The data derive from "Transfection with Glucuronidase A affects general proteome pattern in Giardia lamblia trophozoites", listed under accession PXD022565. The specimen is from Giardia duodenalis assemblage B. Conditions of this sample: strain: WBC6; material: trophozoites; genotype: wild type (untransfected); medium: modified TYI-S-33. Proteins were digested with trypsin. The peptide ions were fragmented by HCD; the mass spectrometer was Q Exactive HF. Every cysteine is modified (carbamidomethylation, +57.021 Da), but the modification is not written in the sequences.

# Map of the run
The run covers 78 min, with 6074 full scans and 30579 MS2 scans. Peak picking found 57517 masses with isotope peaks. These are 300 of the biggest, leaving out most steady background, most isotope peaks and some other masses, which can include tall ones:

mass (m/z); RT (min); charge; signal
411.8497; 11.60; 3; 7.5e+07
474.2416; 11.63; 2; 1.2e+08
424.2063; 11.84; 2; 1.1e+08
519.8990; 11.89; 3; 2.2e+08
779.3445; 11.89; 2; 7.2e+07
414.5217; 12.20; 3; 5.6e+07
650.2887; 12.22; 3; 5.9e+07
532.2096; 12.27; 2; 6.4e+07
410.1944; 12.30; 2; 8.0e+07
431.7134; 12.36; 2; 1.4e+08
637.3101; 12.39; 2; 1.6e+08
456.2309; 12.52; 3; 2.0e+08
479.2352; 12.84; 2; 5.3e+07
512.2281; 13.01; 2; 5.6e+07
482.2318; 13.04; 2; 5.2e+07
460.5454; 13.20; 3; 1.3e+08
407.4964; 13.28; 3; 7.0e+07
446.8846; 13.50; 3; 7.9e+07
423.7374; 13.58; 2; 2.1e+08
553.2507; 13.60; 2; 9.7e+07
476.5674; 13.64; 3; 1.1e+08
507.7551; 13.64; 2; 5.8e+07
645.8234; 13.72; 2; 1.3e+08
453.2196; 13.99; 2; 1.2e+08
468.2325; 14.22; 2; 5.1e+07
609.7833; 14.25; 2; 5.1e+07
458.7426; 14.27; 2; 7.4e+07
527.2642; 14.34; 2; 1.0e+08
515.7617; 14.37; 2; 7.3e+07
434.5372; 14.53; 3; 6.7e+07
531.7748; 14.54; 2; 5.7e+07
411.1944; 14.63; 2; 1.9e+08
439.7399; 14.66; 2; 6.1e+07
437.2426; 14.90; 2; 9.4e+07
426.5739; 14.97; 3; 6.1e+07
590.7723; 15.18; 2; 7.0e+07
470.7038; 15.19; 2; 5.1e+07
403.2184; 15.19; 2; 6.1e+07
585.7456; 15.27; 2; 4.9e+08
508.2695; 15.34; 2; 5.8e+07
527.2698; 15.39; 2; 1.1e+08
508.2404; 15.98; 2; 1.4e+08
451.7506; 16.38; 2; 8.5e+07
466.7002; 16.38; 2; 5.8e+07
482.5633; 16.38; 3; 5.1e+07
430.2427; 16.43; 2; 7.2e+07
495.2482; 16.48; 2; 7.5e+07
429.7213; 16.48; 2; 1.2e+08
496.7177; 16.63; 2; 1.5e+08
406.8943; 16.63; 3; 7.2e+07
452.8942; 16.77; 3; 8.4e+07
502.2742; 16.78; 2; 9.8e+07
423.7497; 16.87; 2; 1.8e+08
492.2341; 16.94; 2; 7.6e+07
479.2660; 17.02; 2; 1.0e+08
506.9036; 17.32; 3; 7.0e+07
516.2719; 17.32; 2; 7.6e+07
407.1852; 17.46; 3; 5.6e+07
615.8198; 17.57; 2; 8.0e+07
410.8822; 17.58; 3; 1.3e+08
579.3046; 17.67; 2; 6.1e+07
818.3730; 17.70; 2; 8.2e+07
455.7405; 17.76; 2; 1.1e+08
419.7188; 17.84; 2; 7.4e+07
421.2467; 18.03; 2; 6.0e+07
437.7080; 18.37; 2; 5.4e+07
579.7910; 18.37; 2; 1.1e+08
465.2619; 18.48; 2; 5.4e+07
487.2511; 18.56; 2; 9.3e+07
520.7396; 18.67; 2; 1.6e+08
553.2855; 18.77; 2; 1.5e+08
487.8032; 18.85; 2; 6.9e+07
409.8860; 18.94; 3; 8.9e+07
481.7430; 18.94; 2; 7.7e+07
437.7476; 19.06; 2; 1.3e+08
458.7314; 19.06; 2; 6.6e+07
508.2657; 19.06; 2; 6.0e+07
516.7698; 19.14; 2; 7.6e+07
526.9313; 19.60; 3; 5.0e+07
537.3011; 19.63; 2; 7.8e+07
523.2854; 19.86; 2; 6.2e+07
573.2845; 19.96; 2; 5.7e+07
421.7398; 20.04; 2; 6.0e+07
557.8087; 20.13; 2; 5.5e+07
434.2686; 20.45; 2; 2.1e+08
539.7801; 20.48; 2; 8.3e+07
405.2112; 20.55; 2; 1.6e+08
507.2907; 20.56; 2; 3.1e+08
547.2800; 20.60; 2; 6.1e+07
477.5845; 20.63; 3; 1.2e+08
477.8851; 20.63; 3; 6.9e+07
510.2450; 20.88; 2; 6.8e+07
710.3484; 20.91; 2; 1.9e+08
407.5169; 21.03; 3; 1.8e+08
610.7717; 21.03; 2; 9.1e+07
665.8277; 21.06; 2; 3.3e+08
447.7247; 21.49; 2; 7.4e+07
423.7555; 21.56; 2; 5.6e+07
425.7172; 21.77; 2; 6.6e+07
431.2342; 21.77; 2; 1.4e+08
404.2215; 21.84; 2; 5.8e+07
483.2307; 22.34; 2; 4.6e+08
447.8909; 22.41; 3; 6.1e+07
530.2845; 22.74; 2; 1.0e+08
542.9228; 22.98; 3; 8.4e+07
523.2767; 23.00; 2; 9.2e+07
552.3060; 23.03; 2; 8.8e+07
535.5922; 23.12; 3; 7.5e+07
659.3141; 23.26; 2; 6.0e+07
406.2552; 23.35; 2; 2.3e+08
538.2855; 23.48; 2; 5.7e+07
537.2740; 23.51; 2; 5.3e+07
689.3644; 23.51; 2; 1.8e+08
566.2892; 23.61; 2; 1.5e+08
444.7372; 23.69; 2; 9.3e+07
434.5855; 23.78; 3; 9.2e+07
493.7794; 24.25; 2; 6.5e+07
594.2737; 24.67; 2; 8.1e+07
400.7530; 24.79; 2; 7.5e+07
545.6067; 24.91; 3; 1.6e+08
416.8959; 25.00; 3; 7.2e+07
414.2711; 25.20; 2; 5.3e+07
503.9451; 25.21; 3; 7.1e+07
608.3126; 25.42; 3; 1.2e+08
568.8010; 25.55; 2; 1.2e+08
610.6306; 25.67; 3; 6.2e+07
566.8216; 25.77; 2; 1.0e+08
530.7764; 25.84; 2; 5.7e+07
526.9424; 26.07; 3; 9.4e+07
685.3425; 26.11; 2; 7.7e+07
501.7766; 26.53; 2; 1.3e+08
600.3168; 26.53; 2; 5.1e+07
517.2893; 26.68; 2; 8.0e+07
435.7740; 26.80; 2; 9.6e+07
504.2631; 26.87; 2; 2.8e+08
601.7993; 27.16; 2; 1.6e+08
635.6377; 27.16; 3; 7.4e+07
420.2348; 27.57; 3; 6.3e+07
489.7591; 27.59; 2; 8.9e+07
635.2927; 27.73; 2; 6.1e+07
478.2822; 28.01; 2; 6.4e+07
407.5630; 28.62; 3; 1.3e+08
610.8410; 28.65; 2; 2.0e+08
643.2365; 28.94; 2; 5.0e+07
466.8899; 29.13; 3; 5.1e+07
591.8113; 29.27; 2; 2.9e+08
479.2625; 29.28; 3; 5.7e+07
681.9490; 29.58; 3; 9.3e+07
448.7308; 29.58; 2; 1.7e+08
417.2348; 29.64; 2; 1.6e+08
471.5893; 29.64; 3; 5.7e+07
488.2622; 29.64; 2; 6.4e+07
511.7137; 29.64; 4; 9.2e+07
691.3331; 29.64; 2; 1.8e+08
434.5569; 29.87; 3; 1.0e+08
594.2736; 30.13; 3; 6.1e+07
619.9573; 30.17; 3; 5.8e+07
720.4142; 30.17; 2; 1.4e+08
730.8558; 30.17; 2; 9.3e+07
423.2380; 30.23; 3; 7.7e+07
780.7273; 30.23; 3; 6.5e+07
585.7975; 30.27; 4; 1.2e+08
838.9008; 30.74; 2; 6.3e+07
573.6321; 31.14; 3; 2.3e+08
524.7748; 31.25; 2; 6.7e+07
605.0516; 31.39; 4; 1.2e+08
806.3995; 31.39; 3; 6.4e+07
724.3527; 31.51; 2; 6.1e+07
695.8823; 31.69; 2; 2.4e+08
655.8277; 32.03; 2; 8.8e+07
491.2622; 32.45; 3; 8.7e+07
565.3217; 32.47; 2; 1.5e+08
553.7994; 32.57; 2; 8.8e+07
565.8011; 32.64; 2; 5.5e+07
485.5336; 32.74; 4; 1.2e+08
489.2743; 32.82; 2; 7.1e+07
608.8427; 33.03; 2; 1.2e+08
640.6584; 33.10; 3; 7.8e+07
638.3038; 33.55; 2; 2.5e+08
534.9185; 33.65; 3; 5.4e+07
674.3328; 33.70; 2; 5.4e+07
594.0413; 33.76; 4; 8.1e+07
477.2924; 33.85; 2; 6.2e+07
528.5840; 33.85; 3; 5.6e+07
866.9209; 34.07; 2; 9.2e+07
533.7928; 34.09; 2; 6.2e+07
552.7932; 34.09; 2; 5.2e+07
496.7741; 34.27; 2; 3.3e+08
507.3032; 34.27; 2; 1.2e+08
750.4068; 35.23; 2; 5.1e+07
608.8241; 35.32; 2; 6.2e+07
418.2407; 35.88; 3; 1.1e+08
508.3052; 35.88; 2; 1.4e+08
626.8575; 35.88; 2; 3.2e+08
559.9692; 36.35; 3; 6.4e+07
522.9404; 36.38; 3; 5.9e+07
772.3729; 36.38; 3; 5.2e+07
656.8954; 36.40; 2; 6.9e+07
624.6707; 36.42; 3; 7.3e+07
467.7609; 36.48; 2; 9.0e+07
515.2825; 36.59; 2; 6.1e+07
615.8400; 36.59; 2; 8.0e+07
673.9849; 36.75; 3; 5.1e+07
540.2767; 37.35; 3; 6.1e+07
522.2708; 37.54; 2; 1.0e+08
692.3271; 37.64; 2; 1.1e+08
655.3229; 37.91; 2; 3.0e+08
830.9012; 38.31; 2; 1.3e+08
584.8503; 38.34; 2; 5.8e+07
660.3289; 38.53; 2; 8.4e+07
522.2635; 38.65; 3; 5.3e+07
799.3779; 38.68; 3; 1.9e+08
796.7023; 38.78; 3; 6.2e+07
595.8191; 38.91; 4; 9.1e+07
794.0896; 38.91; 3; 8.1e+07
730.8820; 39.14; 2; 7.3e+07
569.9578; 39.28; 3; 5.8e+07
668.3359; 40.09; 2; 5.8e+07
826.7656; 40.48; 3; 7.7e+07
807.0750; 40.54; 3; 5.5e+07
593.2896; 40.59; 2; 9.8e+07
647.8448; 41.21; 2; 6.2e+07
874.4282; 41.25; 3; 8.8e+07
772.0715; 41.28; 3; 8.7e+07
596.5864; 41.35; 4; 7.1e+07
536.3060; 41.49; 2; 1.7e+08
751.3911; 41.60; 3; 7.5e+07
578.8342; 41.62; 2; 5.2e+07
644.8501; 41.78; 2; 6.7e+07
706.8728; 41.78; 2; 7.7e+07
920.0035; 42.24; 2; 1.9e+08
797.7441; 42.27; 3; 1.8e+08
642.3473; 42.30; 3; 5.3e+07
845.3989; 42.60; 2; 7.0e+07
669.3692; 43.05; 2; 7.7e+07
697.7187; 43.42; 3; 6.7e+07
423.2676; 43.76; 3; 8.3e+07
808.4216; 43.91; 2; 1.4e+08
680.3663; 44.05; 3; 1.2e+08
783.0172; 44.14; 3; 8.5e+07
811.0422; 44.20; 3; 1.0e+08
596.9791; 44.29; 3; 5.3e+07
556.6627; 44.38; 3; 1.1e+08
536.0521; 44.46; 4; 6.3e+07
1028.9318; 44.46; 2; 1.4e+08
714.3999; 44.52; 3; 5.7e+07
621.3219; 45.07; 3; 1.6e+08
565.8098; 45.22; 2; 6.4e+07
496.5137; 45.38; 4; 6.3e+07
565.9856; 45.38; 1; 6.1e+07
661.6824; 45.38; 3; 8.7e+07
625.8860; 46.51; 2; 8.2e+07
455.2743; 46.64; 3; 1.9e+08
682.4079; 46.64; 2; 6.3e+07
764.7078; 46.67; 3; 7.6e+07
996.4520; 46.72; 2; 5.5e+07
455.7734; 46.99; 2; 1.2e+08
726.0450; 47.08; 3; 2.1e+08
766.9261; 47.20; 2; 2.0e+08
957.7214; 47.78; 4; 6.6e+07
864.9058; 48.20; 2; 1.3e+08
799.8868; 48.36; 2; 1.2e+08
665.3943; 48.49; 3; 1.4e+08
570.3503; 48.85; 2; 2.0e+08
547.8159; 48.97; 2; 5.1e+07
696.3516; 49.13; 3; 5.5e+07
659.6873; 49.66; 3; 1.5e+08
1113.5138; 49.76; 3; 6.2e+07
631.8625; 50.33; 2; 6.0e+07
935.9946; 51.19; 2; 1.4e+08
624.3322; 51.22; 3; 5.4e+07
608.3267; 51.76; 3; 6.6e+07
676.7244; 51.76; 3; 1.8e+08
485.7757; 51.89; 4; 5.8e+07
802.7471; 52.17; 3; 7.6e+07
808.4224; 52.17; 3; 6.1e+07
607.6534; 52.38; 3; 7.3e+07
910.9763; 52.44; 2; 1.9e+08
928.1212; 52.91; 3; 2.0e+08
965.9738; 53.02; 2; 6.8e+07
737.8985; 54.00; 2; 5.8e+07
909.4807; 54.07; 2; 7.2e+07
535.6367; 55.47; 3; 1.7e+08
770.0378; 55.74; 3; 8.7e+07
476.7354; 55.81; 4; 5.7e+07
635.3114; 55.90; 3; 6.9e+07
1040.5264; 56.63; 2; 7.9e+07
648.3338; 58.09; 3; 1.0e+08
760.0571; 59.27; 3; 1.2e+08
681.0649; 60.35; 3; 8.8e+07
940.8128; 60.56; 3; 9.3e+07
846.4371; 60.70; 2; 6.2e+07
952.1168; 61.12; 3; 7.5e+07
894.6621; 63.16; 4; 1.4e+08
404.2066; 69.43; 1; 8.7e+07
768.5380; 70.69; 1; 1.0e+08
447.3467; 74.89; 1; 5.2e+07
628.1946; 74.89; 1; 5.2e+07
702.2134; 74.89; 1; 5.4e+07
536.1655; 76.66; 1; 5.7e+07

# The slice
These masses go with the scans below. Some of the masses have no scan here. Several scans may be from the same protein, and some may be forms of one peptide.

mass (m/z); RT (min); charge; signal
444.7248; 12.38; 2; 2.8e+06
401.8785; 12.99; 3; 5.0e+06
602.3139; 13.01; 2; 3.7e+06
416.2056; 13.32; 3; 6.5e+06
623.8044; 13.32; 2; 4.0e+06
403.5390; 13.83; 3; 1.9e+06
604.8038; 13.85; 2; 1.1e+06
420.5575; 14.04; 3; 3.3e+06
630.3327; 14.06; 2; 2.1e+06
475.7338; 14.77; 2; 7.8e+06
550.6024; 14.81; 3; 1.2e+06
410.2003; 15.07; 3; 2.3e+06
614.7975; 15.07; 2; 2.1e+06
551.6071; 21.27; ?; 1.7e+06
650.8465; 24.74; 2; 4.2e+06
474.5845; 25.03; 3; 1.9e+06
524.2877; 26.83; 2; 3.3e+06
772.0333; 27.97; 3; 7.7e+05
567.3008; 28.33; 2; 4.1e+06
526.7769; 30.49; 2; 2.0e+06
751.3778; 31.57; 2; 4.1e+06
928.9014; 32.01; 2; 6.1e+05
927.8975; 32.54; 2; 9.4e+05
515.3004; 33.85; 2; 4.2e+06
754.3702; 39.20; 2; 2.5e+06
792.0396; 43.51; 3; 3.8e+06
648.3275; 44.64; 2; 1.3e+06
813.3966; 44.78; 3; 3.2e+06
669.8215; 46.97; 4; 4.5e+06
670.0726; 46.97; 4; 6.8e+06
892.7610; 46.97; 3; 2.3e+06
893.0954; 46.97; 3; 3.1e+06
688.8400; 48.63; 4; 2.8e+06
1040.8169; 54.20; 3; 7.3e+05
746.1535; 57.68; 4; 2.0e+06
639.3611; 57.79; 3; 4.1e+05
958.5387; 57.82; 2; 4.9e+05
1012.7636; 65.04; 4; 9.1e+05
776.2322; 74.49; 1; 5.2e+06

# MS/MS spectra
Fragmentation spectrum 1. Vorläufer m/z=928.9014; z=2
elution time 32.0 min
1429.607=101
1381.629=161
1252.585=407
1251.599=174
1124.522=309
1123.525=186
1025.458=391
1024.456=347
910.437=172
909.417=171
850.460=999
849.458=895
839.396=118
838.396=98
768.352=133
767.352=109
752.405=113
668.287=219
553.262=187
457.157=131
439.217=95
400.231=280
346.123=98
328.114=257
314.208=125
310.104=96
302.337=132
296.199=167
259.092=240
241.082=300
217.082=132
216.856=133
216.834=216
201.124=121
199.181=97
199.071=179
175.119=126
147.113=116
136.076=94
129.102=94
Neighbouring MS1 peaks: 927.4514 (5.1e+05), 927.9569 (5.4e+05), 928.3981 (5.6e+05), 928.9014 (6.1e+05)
Top candidate: ESEEEGAVDAAVDNYEK with an M+2 precursor
Chance of being right: 99%
Annotated peaks: y1-H2O (129.102), imm(Y) (136.076), y1 (147.113), b2-H2O (199.071), b2 (217.082), b3-H2O (328.114), b3 (346.123), y3 (439.217), b4-H2O (457.157), y4 (553.262), y5 (668.287), y6 (767.352), y6 isotope (768.352), y7 (838.396), y7 isotope (839.396), y9 (1024.456), y9 isotope (1025.458), y10 (1123.525), y10 isotope (1124.522)

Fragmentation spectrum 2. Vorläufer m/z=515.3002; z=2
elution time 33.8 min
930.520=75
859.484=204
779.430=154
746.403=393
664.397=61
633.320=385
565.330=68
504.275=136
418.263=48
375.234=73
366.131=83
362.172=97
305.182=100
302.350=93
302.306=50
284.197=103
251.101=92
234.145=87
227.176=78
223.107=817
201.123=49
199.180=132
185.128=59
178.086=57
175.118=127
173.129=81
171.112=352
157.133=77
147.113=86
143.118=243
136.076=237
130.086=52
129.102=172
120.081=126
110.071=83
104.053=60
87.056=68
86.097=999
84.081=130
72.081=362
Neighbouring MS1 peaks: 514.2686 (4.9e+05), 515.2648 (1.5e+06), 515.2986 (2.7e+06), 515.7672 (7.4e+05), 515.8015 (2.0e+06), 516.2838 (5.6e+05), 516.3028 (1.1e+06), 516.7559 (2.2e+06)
Top candidate: VAILEESLR
Chance of being right: 99%
Annotated peaks: imm(V) (72.081), imm(L/I) (86.097), a2 (143.118), internal-AI-CO (157.133), b2 (171.112), internal-SL-CO (173.129), y1 (175.118), internal-AI (185.128), internal-IL-CO (199.180), internal-SL (201.123), internal-IL (227.176), b3 (284.197), y3 (375.234), y4 (504.275), y5 (633.320), y6 (746.403), y7 (859.484), y8 (930.520)

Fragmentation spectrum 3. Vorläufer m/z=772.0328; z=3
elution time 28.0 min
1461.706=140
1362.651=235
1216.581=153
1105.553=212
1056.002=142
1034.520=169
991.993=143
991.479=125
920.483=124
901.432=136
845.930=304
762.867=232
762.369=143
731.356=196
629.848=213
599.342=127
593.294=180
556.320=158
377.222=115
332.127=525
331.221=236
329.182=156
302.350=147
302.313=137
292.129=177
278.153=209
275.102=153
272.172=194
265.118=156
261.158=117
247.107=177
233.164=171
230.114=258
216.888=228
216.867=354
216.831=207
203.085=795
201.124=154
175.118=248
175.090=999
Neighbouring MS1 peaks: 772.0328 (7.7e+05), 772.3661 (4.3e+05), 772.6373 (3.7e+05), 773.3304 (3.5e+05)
Top candidate: AMEYQTQVEQANAQKTDVMK with an M+1 precursor
Chance of being right: 99%
Annotated peaks: a2 (175.090), b2 (203.085), internal-QT (230.114), y2 (278.153), internal-YQ (292.129), internal-TQV (329.182), b3 (332.127), y3 (377.222), y5 (593.294), y15 2+ (845.930), y16-NH3 2+ (901.432), y8 (920.483), y17 2+ (991.479), y9 (1034.520), y18 2+ (1056.002), y10 (1105.553), y11-NH3 (1216.581), y12 (1362.651)

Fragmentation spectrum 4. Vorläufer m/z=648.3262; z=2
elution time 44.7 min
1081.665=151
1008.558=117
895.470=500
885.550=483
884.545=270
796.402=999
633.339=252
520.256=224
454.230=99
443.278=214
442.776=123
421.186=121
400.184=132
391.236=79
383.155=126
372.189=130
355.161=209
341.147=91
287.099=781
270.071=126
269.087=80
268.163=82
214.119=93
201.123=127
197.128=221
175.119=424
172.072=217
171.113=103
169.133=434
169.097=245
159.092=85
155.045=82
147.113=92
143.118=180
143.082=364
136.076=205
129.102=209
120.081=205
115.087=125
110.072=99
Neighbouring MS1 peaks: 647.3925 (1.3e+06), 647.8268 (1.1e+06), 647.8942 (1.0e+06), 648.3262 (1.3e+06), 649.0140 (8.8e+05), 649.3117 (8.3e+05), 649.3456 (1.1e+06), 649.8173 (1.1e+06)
Top candidate: GNDLVYIVMDR with an M+1 precursor
Chance of being right: 99%
Annotated peaks: imm(Y) (136.076), b2-NH3 (155.045), b2 (172.072), y1 (175.119), b3-H2O (269.087), b3-NH3 (270.071), b3 (287.099), a4 (372.189), b4-NH3 (383.155), b4 (400.184), y3 (421.186), y4 (520.256), y5 (633.339), y6 (796.402), y7 (895.470), y8 (1008.558)

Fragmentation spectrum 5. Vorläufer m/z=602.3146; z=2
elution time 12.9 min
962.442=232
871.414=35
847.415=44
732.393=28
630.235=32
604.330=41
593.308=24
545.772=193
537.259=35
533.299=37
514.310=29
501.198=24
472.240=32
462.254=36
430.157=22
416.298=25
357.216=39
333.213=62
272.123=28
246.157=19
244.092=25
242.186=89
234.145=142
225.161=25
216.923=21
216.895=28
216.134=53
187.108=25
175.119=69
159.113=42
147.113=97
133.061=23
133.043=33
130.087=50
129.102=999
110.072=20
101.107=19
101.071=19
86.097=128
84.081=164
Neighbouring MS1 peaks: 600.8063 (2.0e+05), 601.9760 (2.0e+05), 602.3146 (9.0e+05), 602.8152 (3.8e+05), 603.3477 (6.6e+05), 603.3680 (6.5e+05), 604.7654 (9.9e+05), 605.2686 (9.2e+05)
Top candidate: LKDDQAAEVSK
Chance of being right: 99%
Annotated peaks: imm(K-NH3) (84.081), imm(L/I) (86.097), imm(Q) (101.071), imm(K) (101.107), y1-H2O (129.102), y1-NH3 (130.087), y1 (147.113), internal-VS-CO (159.113), internal-VS (187.108), y2-H2O (216.134), b2-NH3 (225.161), y2 (234.145), b2 (242.186), internal-DQ (244.092), internal-AAE (272.123), y3 (333.213), b3 (357.216), internal-DDQA (430.157), y4 (462.254), b4 (472.240), y10-NH3 2+ (537.259), y10 2+ (545.772), parent-H2O 2+ (593.308), y6 (604.330), y7 (732.393), y8 (847.415), b8 (871.414), y9 (962.442)

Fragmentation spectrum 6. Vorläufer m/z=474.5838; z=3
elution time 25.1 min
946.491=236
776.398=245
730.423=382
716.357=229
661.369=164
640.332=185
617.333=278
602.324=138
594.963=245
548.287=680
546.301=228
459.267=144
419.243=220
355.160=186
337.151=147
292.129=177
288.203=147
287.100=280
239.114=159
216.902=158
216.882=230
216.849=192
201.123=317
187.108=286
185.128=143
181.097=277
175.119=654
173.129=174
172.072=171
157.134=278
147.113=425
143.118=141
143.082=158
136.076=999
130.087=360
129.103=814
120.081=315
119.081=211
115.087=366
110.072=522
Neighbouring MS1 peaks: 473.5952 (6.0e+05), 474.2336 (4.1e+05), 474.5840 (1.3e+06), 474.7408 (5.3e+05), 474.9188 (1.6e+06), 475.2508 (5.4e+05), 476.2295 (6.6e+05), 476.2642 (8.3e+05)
Top candidate: YQAISELAGDKAR
Chance of being right: 99%
Annotated peaks: imm(Y) (136.076), y1 (175.119), b2 (292.129), y5 (546.301), y6 (617.333), y7 (730.423), y9 (946.491)

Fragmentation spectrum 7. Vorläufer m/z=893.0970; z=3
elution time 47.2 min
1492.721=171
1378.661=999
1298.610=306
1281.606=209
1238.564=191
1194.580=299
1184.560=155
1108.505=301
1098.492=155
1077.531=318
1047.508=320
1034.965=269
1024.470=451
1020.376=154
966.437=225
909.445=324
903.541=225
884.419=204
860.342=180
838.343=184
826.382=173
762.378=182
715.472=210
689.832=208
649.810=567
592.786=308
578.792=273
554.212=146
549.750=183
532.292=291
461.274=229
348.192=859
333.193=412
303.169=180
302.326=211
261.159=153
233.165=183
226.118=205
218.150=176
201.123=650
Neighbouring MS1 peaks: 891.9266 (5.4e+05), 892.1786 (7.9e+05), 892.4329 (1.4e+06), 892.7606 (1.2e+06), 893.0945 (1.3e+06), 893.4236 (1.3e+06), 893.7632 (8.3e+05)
Top candidate: SIFLFHACAHNPSGIDFTEAQWK with an M+1 precursor
Chance of being right: 99%
Annotated peaks: b2 (201.123), internal-IF-CO (233.165), internal-IF (261.159), y2 (333.193), b3 (348.192), b4 (461.274), y4 (532.292), b10 2+ (592.786), b11 2+ (649.810), y12 2+ (689.832), y6 (762.378), b16 2+ (884.419), y7 (909.445), y17 2+ (966.437), y8 (1024.470), y18 2+ (1034.965), b9 (1047.508), b20 2+ (1108.505), b10 (1184.560), y10 (1194.580), y21 2+ (1238.564), y11 (1281.606), b11 (1298.610), y12 (1378.661), y13 (1492.721)

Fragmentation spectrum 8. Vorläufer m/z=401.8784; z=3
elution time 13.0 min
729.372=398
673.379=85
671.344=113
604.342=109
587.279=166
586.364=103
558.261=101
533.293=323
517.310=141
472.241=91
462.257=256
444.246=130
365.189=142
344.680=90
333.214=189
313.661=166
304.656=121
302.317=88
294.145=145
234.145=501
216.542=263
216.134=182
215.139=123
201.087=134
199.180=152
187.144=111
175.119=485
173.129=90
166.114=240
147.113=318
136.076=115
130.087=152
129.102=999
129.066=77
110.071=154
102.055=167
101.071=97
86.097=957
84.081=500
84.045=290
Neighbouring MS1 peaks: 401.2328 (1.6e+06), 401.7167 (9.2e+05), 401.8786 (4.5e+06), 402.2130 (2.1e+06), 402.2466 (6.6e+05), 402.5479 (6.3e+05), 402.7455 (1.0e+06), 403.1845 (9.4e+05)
The same neutral mass as scan 5, in a different charge state and at about the same time. Recurring here: scan 5's b4, y1, y2, y3 and y4.
Top candidate: LKDDQAAEVSK
Chance of being right: 99%
Annotated peaks: imm(E-H2O) (84.045), imm(K-NH3) (84.081), imm(L/I) (86.097), imm(Q) (101.071), imm(E) (102.055), y1-H2O (129.102), y1-NH3 (130.087), y1 (147.113), y2-H2O (216.134), y2 (234.145), y3 (333.214), y4-H2O (444.246), y4 (462.257), b4 (472.241), y5 (533.293), b6 (671.344)

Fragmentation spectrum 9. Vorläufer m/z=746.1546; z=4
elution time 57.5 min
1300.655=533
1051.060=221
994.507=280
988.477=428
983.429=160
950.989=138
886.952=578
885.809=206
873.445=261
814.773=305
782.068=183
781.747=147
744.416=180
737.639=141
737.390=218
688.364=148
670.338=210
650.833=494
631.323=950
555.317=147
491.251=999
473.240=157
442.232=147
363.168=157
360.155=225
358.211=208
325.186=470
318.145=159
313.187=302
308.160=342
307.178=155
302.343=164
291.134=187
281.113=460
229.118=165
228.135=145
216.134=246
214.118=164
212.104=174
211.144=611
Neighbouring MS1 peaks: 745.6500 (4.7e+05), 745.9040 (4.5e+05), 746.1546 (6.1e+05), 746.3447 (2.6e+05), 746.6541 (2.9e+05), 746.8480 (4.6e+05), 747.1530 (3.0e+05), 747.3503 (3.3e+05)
Top candidate: NPINVVELLSKPDFLPSKDELPVMER with an M+2 precursor
Chance of being right: 98%
Annotated peaks: internal-PI (211.144), b2 (212.104), internal-NV (214.118), internal-SK (216.134), internal-IN (228.135), internal-VE (229.118), b3-H2O (307.178), b3-NH3 (308.160), internal-NVV (313.187), b3 (325.186), internal-FLP (358.211), internal-PDF (360.155), internal-NVVE (442.232), internal-PDFL (473.240), y5 (631.323), y11 2+ (650.833), internal-PSKDEL (670.338), y6 (744.416), y20 3+ (781.747), y21 3+ (814.773), y7 (873.445), y23 3+ (885.809), y15 2+ (886.952), y16 2+ (950.989), y8 (988.477), y17 2+ (994.507), y18 2+ (1051.060), y11 (1300.655)

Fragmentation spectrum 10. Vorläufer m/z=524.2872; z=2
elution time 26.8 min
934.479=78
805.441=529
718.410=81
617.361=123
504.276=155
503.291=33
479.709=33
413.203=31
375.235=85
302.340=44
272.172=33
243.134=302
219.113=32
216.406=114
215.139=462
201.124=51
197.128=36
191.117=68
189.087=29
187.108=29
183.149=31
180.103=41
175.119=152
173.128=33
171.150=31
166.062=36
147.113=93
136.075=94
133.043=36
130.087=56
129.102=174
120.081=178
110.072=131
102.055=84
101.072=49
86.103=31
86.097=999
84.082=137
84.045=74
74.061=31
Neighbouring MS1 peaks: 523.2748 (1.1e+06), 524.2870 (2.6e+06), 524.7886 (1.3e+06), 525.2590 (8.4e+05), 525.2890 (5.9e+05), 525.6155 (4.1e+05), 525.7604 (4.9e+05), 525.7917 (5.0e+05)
Top candidate: LESTIESLR
Chance of being right: 99%
Annotated peaks: imm(T) (74.061), imm(E-H2O) (84.045), imm(L/I) (86.097), imm(E) (102.055), internal-SL-CO (173.128), y1 (175.119), internal-ST (189.087), internal-SL (201.124), a2 (215.139), b2 (243.134), y3 (375.235), b4-H2O (413.203), y4 (504.276), y5 (617.361), y6 (718.410), y7 (805.441), y8 (934.479)

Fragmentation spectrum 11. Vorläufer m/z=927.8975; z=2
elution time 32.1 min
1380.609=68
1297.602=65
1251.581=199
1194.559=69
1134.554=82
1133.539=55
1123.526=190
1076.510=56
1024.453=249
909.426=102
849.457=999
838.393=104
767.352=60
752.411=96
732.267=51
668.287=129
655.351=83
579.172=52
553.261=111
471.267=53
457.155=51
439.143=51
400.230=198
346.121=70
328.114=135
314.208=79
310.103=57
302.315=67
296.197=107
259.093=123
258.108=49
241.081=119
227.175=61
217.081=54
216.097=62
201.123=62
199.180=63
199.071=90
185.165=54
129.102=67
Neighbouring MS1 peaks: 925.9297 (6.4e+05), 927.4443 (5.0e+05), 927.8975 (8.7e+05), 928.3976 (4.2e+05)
Top candidate: ESEEEGAVDAAVDNYEK
Chance of being right: 99%
Annotated peaks: y1-H2O (129.102), b2-H2O (199.071), b2 (217.081), internal-EGA (258.108), b3-H2O (328.114), b3 (346.121), b4-H2O (457.155), y4 (553.261), y5 (668.287), b7 (732.267), y6 (767.352), y7 (838.393), y8 (909.426), y9 (1024.453), y10 (1123.526), y11 (1194.559), y12 (1251.581), y13 (1380.609)
Likely co-fragmented peptide: LLSLSCSEDPPPSAPQR (2+), giving b2 (227.175), b3 (314.208), y3 (400.230), y4 (471.267), y6 (655.351), y8 (849.457)

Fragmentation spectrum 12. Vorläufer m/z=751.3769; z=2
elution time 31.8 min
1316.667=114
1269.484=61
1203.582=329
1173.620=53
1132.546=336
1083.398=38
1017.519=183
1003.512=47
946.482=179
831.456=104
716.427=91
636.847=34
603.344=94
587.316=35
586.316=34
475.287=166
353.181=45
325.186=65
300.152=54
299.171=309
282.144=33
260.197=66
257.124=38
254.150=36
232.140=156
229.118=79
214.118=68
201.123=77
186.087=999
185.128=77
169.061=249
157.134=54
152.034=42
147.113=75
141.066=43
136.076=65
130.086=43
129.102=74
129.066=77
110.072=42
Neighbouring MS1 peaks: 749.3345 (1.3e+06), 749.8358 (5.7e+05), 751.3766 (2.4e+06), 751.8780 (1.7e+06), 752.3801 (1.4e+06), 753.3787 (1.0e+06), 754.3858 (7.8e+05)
Top candidate: GQLADADDLQSQLK
Chance of being right: 99%
Annotated peaks: y1-H2O (129.102), y1-NH3 (130.086), y1 (147.113), internal-LA-CO (157.134), b2-NH3 (169.061), internal-LA (185.128), b2 (186.087), internal-DL-CO (201.123), internal-DL (229.118), y2 (260.197), b3-NH3 (282.144), b3 (299.171), b4-NH3 (353.181), y4 (475.287), y5-NH3 (586.316), y5 (603.344), y6 (716.427), y7 (831.456), y8 (946.482), y9 (1017.519), y10 (1132.546), y11 (1203.582), y12 (1316.667)

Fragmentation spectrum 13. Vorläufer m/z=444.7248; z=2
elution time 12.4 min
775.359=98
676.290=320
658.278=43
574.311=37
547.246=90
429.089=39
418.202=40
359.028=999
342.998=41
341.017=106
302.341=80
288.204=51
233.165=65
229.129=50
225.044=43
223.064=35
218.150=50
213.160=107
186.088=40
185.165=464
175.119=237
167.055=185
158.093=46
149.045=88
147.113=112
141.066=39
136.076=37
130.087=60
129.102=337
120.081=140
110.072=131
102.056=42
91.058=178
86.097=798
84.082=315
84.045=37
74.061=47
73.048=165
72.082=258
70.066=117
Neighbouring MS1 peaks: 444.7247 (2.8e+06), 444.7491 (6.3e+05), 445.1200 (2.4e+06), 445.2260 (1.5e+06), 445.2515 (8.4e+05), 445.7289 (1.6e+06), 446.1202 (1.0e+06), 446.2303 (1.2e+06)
Top candidate: IVEENER
Chance of being right: 99%
Annotated peaks: imm(V) (72.082), imm(E-H2O) (84.045), imm(L/I) (86.097), imm(E) (102.056), y1-NH3 (158.093), y1 (175.119), a2 (185.165), b2 (213.160), y3 (418.202), y4 (547.246), y5-H2O (658.278), y5 (676.290), y6 (775.359)

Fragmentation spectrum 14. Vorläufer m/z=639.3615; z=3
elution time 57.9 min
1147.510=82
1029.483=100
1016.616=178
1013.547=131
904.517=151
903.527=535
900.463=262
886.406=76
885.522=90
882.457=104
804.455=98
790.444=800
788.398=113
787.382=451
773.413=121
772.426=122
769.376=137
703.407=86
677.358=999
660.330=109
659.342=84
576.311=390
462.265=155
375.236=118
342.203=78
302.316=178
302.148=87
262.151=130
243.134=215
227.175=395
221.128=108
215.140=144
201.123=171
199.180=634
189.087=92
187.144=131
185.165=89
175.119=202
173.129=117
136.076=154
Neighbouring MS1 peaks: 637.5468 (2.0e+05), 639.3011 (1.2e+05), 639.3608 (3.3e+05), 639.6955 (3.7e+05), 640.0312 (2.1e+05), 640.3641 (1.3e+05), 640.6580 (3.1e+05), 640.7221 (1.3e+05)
Top candidate: LLESSAADILLLTNSISR
Chance of being right: 99%
Annotated peaks: internal-SI-CO (173.129), y1 (175.119), internal-LT-CO (187.144), a2 (199.180), internal-SI (201.123), internal-LT (215.140), b2 (227.175), internal-LE (243.134), y2 (262.151), internal-DIL (342.203), y3 (375.236), y4 (462.265), y5 (576.311), y6-H2O (659.342), y6-NH3 (660.330), y6 (677.358), b8-H2O (769.376), y7-H2O (772.426), y7-NH3 (773.413), b8 (787.382), y7 (790.444), b9-H2O (882.457), y8-H2O (885.522), b9 (900.463), y8 (903.527), b10 (1013.547), y9 (1016.616)

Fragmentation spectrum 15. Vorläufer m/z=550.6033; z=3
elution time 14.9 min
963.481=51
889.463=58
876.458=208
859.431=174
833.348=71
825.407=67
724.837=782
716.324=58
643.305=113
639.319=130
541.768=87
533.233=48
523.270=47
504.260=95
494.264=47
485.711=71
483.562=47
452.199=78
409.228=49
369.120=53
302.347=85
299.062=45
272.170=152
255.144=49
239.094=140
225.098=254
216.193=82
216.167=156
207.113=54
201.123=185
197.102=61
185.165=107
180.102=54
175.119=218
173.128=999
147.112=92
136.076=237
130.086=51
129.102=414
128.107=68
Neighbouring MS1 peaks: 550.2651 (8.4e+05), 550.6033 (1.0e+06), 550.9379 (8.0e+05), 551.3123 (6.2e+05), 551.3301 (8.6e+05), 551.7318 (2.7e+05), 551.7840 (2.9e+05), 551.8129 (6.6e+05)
Top candidate: SHSLNAGGTSVTEHPR
Chance of being right: 90%
Not ruled out: TVYYDREQAHNPR with an M+1 precursor 5%
Annotated peaks, assuming the first: y1 (175.119), a2 (197.102), b2 (225.098), y2-NH3 (255.144), y2 (272.170), y3 (409.228), y5 (639.319), y7 (825.407)

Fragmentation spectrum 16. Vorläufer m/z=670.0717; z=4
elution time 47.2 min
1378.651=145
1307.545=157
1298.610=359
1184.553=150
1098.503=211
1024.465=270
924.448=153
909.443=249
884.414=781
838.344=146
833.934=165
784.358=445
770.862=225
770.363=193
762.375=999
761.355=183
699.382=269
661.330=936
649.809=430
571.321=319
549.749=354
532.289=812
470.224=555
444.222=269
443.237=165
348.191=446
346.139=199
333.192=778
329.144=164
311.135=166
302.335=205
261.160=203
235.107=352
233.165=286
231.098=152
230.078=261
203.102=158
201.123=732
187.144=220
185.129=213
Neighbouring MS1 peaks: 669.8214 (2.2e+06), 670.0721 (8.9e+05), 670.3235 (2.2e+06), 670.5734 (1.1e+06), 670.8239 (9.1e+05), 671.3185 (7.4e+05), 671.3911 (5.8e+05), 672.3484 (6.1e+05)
Top candidate: SIFLFHACAHNPSGIDFTEAQWK with an M+1 precursor
Chance of being right: 99%
Annotated peaks: b2 (201.123), internal-TE-CO (203.102), internal-TE (231.098), internal-IF-CO (233.165), internal-IF (261.160), internal-EAQ-H2O (311.135), internal-EAQ (329.144), y2 (333.192), b3 (348.191), y3-H2O (443.237), y3-NH3 (444.222), internal-PSGID (470.224), y4 (532.289), b11 2+ (649.809), y5 (661.330), b14-H2O 2+ (761.355), y6 (762.375), b14 2+ (770.363), b14 2+ isotope (770.862), b16 2+ (884.414), y7 (909.443), y8 (1024.465), b10 (1184.553), b11 (1298.610), y12 (1378.651)

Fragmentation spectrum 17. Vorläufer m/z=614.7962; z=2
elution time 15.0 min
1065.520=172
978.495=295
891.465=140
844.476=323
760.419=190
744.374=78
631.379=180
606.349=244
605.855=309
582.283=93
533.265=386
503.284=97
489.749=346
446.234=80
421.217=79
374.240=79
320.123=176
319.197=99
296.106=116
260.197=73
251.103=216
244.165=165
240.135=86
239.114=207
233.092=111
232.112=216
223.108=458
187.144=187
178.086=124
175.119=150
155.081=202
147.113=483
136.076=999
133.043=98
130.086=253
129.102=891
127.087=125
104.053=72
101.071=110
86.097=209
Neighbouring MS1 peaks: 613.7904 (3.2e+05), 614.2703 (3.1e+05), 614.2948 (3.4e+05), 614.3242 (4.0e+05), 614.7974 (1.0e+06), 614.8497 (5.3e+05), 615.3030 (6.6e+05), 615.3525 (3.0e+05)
Top candidate: YSSMEKENLK
Chance of being right: 99%
Annotated peaks: imm(L/I) (86.097), imm(M) (104.053), y1-H2O (129.102), y1-NH3 (130.086), imm(Y) (136.076), y1 (147.113), a2 (223.108), b2-H2O (233.092), b2 (251.103), y2 (260.197), b3-H2O (320.123), y3 (374.240), y7 2+ (446.234), y8 2+ (489.749), y4 (503.284), y9 2+ (533.265), y5 (631.379), y6 (760.419), y7 (891.465), y8 (978.495), y9 (1065.520)

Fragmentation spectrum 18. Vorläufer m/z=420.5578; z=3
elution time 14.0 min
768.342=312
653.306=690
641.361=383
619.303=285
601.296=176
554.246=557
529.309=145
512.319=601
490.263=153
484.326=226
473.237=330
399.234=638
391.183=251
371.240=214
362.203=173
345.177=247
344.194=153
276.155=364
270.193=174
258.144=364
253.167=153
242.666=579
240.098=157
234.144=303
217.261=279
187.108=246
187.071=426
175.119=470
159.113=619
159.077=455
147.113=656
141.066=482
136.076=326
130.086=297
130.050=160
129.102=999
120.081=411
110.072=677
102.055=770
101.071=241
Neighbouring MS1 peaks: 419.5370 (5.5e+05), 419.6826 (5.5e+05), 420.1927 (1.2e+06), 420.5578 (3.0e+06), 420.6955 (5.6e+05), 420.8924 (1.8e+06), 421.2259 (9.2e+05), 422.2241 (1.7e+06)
Top candidate: IRELEEQQSK
Chance of being right: 99%
Annotated peaks: imm(Q) (101.071), imm(E) (102.055), y1-H2O (129.102), y1-NH3 (130.086), y1 (147.113), y2 (234.144), b2-NH3 (253.167), b2 (270.193), y3-H2O (344.194), y3-NH3 (345.177), y3 (362.203), a3 (371.240), b3 (399.234), y4-NH3 (473.237), a4 (484.326), y4 (490.263), b4 (512.319), y5-H2O (601.296), y5 (619.303), b5 (641.361)

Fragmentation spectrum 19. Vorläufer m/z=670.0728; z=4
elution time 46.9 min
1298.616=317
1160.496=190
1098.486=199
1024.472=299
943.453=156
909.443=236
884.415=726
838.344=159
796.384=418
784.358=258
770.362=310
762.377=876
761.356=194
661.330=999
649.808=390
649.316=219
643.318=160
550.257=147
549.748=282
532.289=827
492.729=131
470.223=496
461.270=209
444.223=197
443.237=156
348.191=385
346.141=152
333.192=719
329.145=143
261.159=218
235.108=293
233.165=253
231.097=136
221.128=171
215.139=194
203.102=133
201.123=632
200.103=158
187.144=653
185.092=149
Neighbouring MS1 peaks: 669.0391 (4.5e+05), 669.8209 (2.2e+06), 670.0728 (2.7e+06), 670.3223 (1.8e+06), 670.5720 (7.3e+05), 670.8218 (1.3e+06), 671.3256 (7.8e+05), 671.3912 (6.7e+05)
Top candidate: SIFLFHACAHNPSGIDFTEAQWK with an M+1 precursor
Chance of being right: 99%
Annotated peaks: internal-PS (185.092), internal-AQ (200.103), b2 (201.123), internal-TE-CO (203.102), internal-TE (231.097), internal-IF-CO (233.165), internal-IF (261.159), internal-EAQ (329.145), y2 (333.192), b3 (348.191), y3-H2O (443.237), y3-NH3 (444.223), internal-PSGID (470.223), y4 (532.289), y5-H2O (643.318), b11 2+ (649.808), y5 (661.330), b14-H2O 2+ (761.356), y6 (762.377), b14 2+ (770.362), b16 2+ (884.415), y7 (909.443), y8 (1024.472), b11 (1298.616)

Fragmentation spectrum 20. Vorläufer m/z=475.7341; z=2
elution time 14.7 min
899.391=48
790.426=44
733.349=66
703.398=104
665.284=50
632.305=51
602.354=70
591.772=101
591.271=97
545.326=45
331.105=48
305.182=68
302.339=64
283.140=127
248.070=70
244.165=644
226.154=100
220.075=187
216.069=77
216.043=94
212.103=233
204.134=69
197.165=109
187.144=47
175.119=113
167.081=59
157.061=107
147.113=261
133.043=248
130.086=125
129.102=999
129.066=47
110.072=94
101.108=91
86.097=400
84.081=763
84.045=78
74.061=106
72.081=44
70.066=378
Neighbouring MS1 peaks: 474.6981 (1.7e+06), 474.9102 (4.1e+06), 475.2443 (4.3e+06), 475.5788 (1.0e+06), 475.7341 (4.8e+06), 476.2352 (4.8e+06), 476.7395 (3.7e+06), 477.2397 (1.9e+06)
Top candidate: CSTGTSIPK
Chance of being right: 99%
Annotated peaks: imm(P) (70.066), imm(T) (74.061), imm(K-NH3) (84.081), imm(L/I) (86.097), imm(K) (101.108), y1-H2O (129.102), y1-NH3 (130.086), a1 (133.043), y1 (147.113), a2 (220.075), y2-H2O (226.154), y2 (244.165), b2 (248.070), b3-H2O (331.105), y5 (545.326), y6 (602.354), y7 (703.398), y8 (790.426)

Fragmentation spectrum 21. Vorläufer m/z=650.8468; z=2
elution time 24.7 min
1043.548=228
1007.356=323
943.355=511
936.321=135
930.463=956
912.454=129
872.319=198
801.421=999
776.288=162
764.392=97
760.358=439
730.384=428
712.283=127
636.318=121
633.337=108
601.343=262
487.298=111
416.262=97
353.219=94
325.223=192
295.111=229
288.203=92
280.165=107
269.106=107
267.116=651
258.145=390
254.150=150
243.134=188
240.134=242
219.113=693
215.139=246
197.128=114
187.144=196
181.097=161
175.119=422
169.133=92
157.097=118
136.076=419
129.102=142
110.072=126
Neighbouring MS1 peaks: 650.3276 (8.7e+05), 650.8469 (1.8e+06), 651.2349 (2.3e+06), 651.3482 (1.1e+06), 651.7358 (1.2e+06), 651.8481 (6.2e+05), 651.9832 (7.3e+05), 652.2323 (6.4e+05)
Top candidate: VGTLEAENAQLR
Chance of being right: 99%
Annotated peaks: a2 (129.102), b2 (157.097), y1 (175.119), internal-TL-CO (187.144), internal-TL-H2O (197.128), internal-TL (215.139), b3-H2O (240.134), internal-LE (243.134), b3 (258.145), y2 (288.203), b4-H2O (353.219), y3 (416.262), y4 (487.298), y5 (601.343), y6 (730.384), y7 (801.421), y8-H2O (912.454), y8 (930.463), y9 (1043.548)

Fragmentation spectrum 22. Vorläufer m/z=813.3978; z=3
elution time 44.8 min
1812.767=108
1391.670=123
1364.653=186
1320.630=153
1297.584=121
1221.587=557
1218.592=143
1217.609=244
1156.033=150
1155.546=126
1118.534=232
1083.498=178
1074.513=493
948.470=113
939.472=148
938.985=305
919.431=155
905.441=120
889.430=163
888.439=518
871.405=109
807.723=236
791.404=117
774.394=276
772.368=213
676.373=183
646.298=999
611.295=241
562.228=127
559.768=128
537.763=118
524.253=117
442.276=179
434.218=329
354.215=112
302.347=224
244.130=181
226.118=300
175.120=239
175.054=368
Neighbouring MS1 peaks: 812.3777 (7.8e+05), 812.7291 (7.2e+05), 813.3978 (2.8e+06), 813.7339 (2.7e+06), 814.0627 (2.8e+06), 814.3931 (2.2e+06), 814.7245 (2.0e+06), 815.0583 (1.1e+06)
Top candidate: KDGCTPLFQAVFWNKPDCVR
Chance of being right: 99%
Annotated peaks: y1 (175.120), b2-H2O (226.118), b2 (244.130), y3 (434.218), b9 2+ (524.253), y8 2+ (537.763), b10 2+ (559.768), b5 (562.228), y9 2+ (611.295), y5 (646.298), b7 (772.368), y6 (774.394), parent-NH3 3+ (807.723), y7-NH3 (871.405), y7 (888.439), b8 (919.431), y15 2+ (938.985), y8 (1074.513), b10 (1118.534), y19 2+ (1155.546), b11 (1217.609), y9 (1221.587), b12 (1364.653), y11 (1391.670)

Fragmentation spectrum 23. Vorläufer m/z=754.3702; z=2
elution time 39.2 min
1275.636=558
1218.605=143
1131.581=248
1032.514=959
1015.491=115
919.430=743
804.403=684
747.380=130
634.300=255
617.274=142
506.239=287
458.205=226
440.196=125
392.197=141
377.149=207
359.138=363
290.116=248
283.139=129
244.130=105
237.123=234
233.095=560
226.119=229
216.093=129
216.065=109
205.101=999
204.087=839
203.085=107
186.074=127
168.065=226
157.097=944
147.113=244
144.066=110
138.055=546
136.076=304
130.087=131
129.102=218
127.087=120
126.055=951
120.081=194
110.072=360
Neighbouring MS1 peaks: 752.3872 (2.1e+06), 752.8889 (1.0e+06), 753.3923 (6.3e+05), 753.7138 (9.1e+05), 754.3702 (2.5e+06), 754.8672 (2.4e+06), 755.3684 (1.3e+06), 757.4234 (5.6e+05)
Top candidate: TMGSVLDGLQNNMK
Chance of being right: 90%
Annotated peaks: y1-H2O (129.102), y1-NH3 (130.087), y1 (147.113), a2 (205.101), internal-GSV-H2O (226.119), b2 (233.095), internal-GSV (244.130), b3 (290.116), b4-H2O (359.138), b4 (377.149), y3 (392.197), b5-H2O (458.205), y4 (506.239), y5-NH3 (617.274), y5 (634.300), y6 (747.380), y7 (804.403), y8 (919.430), y9-NH3 (1015.491), y9 (1032.514), y10 (1131.581), y11 (1218.605), y12 (1275.636)

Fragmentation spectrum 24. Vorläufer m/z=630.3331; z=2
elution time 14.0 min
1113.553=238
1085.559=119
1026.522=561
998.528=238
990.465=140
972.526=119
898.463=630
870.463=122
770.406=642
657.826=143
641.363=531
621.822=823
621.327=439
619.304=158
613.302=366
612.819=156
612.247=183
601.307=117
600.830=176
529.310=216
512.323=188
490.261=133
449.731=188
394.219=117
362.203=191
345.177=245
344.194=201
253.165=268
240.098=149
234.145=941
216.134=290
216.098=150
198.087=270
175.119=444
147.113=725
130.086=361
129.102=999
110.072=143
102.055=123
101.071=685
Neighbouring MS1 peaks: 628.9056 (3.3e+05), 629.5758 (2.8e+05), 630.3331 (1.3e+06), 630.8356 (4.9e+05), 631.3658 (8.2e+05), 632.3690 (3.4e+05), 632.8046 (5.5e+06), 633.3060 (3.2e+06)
The same neutral mass as scan 18, in a different charge state and at about the same time. The peaks in common include that scan's b4, b5, y1, y2, y3, y4 and y5.
Top candidate: IRELEEQQSK
Chance of being right: 99%
Annotated peaks: imm(Q) (101.071), imm(E) (102.055), y1-H2O (129.102), y1-NH3 (130.086), y1 (147.113), internal-QS-H2O (198.087), internal-QS (216.098), y2-H2O (216.134), y2 (234.145), b2-NH3 (253.165), y3-H2O (344.194), y3-NH3 (345.177), y3 (362.203), b7 2+ (449.731), y4 (490.261), b4 (512.323), y5 (619.304), parent-H2O 2+ (621.327), parent-NH3 2+ (621.822), b5 (641.363), b6 (770.406), a7 (870.463), b7 (898.463), y8 (990.465), a8 (998.528), b8 (1026.522), a9 (1085.559), b9 (1113.553)

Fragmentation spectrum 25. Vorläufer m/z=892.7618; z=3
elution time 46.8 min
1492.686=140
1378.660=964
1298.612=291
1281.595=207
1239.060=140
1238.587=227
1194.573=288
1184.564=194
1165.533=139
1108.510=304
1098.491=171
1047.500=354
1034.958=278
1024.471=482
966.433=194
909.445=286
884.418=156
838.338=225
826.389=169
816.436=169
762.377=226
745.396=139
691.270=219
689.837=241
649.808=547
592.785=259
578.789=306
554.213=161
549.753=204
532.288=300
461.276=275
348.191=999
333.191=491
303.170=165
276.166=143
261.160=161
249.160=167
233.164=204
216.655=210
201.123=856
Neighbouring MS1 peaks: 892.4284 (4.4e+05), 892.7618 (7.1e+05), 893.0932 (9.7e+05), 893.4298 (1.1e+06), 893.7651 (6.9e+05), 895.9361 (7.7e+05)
Top candidate: SIFLFHACAHNPSGIDFTEAQWK
Chance of being right: 99%
Annotated peaks: b2 (201.123), internal-IF-CO (233.164), internal-IF (261.160), y2 (333.191), b3 (348.191), b4 (461.276), y4 (532.288), b10 2+ (592.785), b11 2+ (649.808), y12 2+ (689.837), b6 (745.396), y6 (762.377), b7 (816.436), b16 2+ (884.418), y7 (909.445), y17 2+ (966.433), y8 (1024.471), y18 2+ (1034.958), b9 (1047.500), b20 2+ (1108.510), b10 (1184.564), y10 (1194.573), y21 2+ (1238.587), y11 (1281.595), b11 (1298.612), y12 (1378.660), y13 (1492.686)

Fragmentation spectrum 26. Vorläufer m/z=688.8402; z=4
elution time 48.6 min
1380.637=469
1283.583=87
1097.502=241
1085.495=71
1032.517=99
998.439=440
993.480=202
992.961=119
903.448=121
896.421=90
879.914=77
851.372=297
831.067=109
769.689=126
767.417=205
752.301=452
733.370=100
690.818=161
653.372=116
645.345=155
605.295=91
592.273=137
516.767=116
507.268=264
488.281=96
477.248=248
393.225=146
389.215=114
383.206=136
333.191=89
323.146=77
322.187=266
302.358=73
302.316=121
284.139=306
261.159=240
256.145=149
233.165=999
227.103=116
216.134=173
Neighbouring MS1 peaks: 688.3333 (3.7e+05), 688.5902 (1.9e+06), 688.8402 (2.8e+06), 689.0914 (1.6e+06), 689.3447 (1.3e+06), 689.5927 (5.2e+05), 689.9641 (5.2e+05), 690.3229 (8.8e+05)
Top candidate: FIALHANPEYSKPWVFVCDSGWK with an M+1 precursor
Chance of being right: 99%
Annotated peaks: internal-SK (216.134), internal-PE (227.103), a2 (233.165), internal-PW-CO (256.145), b2 (261.159), internal-PW (284.139), internal-ALH (322.187), internal-HAN (323.146), y2 (333.191), internal-PWV (383.206), internal-ALHA (393.225), y4 (477.248), y5 (592.273), internal-PEYSK (605.295), b6 (653.372), y11 2+ (690.818), y6 (752.301), b7 (767.417), y19 3+ (769.689), y21 3+ (831.067), y7 (851.372), y14 2+ (879.914), y16 2+ (992.961), y8 (998.439), y18 2+ (1085.495), y9 (1097.502), y10 (1283.583), y11 (1380.637)

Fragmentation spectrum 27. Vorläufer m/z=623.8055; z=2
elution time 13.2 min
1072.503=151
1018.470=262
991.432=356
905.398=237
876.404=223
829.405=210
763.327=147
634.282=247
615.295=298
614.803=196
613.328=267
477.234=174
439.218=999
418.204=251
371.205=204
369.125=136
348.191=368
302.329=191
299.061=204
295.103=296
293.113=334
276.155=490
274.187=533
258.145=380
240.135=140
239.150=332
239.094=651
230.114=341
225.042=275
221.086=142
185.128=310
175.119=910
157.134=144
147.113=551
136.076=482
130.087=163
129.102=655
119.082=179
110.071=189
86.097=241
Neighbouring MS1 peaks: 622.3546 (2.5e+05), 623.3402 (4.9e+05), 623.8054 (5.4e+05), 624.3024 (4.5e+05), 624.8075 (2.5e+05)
Top candidate: VRDLESENER
Chance of being right: 99%
Annotated peaks: imm(L/I) (86.097), y1 (175.119), b2-NH3 (239.150), b3 (371.205), y3 (418.204), b5 (613.328), parent-H2O 2+ (614.803), parent-NH3 2+ (615.295), y5 (634.282), y6 (763.327), b7 (829.405), y7 (876.404), y8 (991.432), b9 (1072.503)

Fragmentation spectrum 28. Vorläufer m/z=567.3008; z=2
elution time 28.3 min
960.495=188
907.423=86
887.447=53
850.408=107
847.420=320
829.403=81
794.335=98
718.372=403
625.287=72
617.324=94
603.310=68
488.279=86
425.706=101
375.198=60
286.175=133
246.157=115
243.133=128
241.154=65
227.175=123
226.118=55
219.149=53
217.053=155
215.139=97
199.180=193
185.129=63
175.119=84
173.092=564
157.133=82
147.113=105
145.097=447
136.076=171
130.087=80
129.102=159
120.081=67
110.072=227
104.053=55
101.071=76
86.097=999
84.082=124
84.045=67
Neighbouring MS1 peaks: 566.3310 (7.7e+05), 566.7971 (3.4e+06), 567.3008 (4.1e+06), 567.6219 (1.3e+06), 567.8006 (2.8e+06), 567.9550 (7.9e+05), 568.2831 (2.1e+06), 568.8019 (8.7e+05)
Top candidate: TALETELEAR with an M+1 precursor
Chance of being right: 90%
Annotated peaks: imm(E-H2O) (84.045), imm(L/I) (86.097), a2 (145.097), internal-AL-CO (157.133), b2 (173.092), y1 (175.119), internal-AL (185.129), internal-LE-CO (215.139), internal-LE (243.133), y2 (246.157), b3 (286.175), y3 (375.198), y4 (488.279), y5 (617.324), y6 (718.372), y7-H2O (829.403), y7 (847.420), y8 (960.495)

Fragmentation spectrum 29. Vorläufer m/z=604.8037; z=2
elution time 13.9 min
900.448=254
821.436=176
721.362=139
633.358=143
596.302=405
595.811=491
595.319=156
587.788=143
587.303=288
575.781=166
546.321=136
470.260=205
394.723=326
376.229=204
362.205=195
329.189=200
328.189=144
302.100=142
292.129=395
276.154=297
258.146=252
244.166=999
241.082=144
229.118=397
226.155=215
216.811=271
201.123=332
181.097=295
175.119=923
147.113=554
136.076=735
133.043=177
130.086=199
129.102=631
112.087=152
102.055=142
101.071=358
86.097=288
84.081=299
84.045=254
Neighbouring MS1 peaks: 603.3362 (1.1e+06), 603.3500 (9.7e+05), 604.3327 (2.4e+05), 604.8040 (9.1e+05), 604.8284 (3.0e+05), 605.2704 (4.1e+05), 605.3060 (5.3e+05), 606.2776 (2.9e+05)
Top candidate: YQELEQSRR
Chance of being right: 98%
Annotated peaks: imm(E-H2O) (84.045), imm(L/I) (86.097), imm(Q) (101.071), imm(E) (102.055), imm(R-NH3) (112.087), imm(Y) (136.076), y1 (175.119), b2 (292.129), y6 2+ (394.723), y4 (546.321), parent-H2O 2+ (595.811), parent-NH3 2+ (596.302), y7-NH3 (900.448)

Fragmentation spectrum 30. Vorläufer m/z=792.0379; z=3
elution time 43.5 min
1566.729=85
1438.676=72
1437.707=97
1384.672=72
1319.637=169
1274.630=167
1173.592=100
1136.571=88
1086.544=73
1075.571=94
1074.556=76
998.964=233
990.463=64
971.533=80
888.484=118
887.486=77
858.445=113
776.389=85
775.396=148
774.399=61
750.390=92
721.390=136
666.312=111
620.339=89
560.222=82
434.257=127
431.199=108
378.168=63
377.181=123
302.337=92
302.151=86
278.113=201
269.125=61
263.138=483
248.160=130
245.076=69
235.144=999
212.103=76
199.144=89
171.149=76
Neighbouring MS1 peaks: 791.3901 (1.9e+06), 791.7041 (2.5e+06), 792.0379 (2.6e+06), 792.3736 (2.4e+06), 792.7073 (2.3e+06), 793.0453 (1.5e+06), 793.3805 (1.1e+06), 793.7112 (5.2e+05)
Top candidate: VYNPGFEEYTSDIHTWSVTK with an M+1 precursor
Chance of being right: 95%
Annotated peaks: internal-NP (212.103), a2 (235.144), y2 (248.160), b2 (263.138), internal-NPG (269.125), internal-YN (278.113), internal-PGF (302.151), b3 (377.181), y4 (434.257), y5 (620.339), y17 3+ (666.312), y6 (721.390), y7 (858.445), y8 (971.533), y17-NH3 2+ (990.463), y17 2+ (998.964), y9 (1086.544), y10 (1173.592), y11 (1274.630), y12 (1437.707), y13 (1566.729)

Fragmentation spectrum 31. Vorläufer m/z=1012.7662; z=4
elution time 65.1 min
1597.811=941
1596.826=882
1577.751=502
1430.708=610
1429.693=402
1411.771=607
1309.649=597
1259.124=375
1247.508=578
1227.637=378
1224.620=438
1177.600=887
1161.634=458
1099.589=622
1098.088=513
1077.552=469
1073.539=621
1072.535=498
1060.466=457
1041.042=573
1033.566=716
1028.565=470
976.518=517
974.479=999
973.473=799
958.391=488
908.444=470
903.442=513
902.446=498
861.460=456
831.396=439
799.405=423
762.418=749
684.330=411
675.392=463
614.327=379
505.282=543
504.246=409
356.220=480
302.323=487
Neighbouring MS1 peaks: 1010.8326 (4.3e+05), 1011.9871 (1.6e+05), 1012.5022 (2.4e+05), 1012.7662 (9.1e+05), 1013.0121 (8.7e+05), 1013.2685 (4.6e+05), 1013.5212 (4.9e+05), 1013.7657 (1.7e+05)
Top candidate: FLDQKPLWAQMATYCIEANNIQHLQSALSGLGMVAK with an M+1 precursor
Chance of being right: 90%
Annotated peaks: b4 (504.246), y5 (505.282), b10 2+ (614.327), y7 (675.392), y8 (762.418), y19 2+ (976.518), b8 (1028.565), y11 (1033.566), y20 2+ (1041.042), b9 (1099.589), y12 (1161.634), y22 2+ (1177.600), y33 3+ (1224.620), b10 (1227.637), y23 2+ (1259.124), y24 2+ (1309.649), y14 (1411.771), b27-H2O 2+ (1577.751)

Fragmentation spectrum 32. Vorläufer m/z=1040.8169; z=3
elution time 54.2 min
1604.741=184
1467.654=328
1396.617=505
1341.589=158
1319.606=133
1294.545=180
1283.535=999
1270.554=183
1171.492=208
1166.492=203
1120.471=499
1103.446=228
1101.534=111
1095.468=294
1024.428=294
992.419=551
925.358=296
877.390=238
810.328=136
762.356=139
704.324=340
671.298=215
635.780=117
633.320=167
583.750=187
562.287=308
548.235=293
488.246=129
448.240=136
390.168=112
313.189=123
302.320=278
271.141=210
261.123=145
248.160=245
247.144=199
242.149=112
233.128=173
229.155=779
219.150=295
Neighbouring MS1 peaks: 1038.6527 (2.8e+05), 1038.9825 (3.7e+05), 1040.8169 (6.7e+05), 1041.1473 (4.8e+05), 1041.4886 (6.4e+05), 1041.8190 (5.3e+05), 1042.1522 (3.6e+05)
Top candidate: FVPYEQYEDVAAQLAIYQDDEANAETK
Chance of being right: 99%
Annotated peaks: a2 (219.150), internal-PY-CO (233.128), internal-QL (242.149), b2 (247.144), y2 (248.160), internal-PY (261.123), internal-AAQ (271.141), internal-PYE (390.168), y4 (448.240), y5 (562.287), y6 (633.320), y7 (762.356), internal-PYEQYE (810.328), y8 (877.390), y9 (992.419), y10-NH3 (1103.446), y10 (1120.471), b9 (1171.492), b10 (1270.554), y11 (1283.535), b11 (1341.589), y12 (1396.617), y13 (1467.654)

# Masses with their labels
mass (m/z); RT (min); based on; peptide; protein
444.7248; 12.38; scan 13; IVEENER; Chromosome segregation protein SMC/ spindle pole protein (A0A132NPS5)
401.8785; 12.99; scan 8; LKDDQAAEVSK; Chromosome segregation protein SMC/ spindle pole protein (A0A132NPS5)
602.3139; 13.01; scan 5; LKDDQAAEVSK; Chromosome segregation protein SMC/ spindle pole protein (A0A132NPS5)
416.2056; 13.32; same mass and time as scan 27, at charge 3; VRDLESENER; -
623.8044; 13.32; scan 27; VRDLESENER; -
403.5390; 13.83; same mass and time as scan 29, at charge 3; YQELEQSRR; Chromosome segregation protein SMC/ spindle pole protein (A0A132NPS5)
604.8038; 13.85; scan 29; YQELEQSRR; Chromosome segregation protein SMC/ spindle pole protein (A0A132NPS5)
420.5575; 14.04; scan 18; IRELEEQQSK; Chromosome segregation protein SMC/ spindle pole protein (A0A132NPS5)
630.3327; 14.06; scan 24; IRELEEQQSK; Chromosome segregation protein SMC/ spindle pole protein (A0A132NPS5)
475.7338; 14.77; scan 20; CSTGTSIPK; -
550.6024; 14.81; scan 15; SHSLNAGGTSVTEHPR; -
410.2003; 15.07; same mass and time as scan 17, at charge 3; YSSMEKENLK; Chromosome segregation protein SMC/ spindle pole protein (A0A132NPS5)
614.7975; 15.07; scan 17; YSSMEKENLK; Chromosome segregation protein SMC/ spindle pole protein (A0A132NPS5)
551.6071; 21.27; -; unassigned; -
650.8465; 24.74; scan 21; VGTLEAENAQLR; Chromosome segregation protein SMC/ spindle pole protein (A0A132NPS5)
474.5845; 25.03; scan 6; YQAISELAGDKAR; Chromosome segregation protein SMC/ spindle pole protein (A0A132NPS5)
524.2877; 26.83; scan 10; LESTIESLR; Chromosome segregation protein SMC/ spindle pole protein (A0A132NPS5)
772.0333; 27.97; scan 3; AMEYQTQVEQANAQKTDVMK with an M+1 precursor; -
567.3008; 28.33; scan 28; TALETELEAR with an M+1 precursor; Axoneme-associated protein GASP-180 (A0A132NUY5)
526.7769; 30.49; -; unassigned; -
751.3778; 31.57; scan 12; GQLADADDLQSQLK; -
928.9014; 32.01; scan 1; ESEEEGAVDAAVDNYEK with an M+2 precursor; -
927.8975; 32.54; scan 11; ESEEEGAVDAAVDNYEK; -
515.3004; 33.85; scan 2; VAILEESLR; Chromosome segregation protein SMC/ spindle pole protein (A0A132NPS5)
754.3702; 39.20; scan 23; TMGSVLDGLQNNMK; -
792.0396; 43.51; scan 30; VYNPGFEEYTSDIHTWSVTK with an M+1 precursor; -
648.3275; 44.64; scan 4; GNDLVYIVMDR with an M+1 precursor; -
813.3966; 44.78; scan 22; KDGCTPLFQAVFWNKPDCVR; -
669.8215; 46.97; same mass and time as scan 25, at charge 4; SIFLFHACAHNPSGIDFTEAQWK; -
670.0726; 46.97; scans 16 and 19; SIFLFHACAHNPSGIDFTEAQWK with an M+1 precursor; -
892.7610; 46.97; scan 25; SIFLFHACAHNPSGIDFTEAQWK; -
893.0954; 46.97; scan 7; SIFLFHACAHNPSGIDFTEAQWK with an M+1 precursor; -
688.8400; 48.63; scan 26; FIALHANPEYSKPWVFVCDSGWK with an M+1 precursor; -
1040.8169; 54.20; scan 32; FVPYEQYEDVAAQLAIYQDDEANAETK; Chromosome segregation protein SMC/ spindle pole protein (A0A132NPS5)
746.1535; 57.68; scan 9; NPINVVELLSKPDFLPSKDELPVMER with an M+2 precursor; -
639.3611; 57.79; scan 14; LLESSAADILLLTNSISR; -
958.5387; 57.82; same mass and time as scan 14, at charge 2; LLESSAADILLLTNSISR; -
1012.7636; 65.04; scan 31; FLDQKPLWAQMATYCIEANNIQHLQSALSGLGMVAK with an M+1 precursor; -
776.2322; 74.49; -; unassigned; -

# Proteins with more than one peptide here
- Scans 2, 5, 6, 8, 10, 13, 17, 18, 21, 24, 29 and 32: 10 peptides of Chromosome segregation protein SMC/ spindle pole protein (QR46_3938, A0A132NPS5). These scans cover residues 17-25, 55-66, 192-218, 232-240, 284-306, 360-369, 415-421, 425-435 and 485-493 of its 586 residues.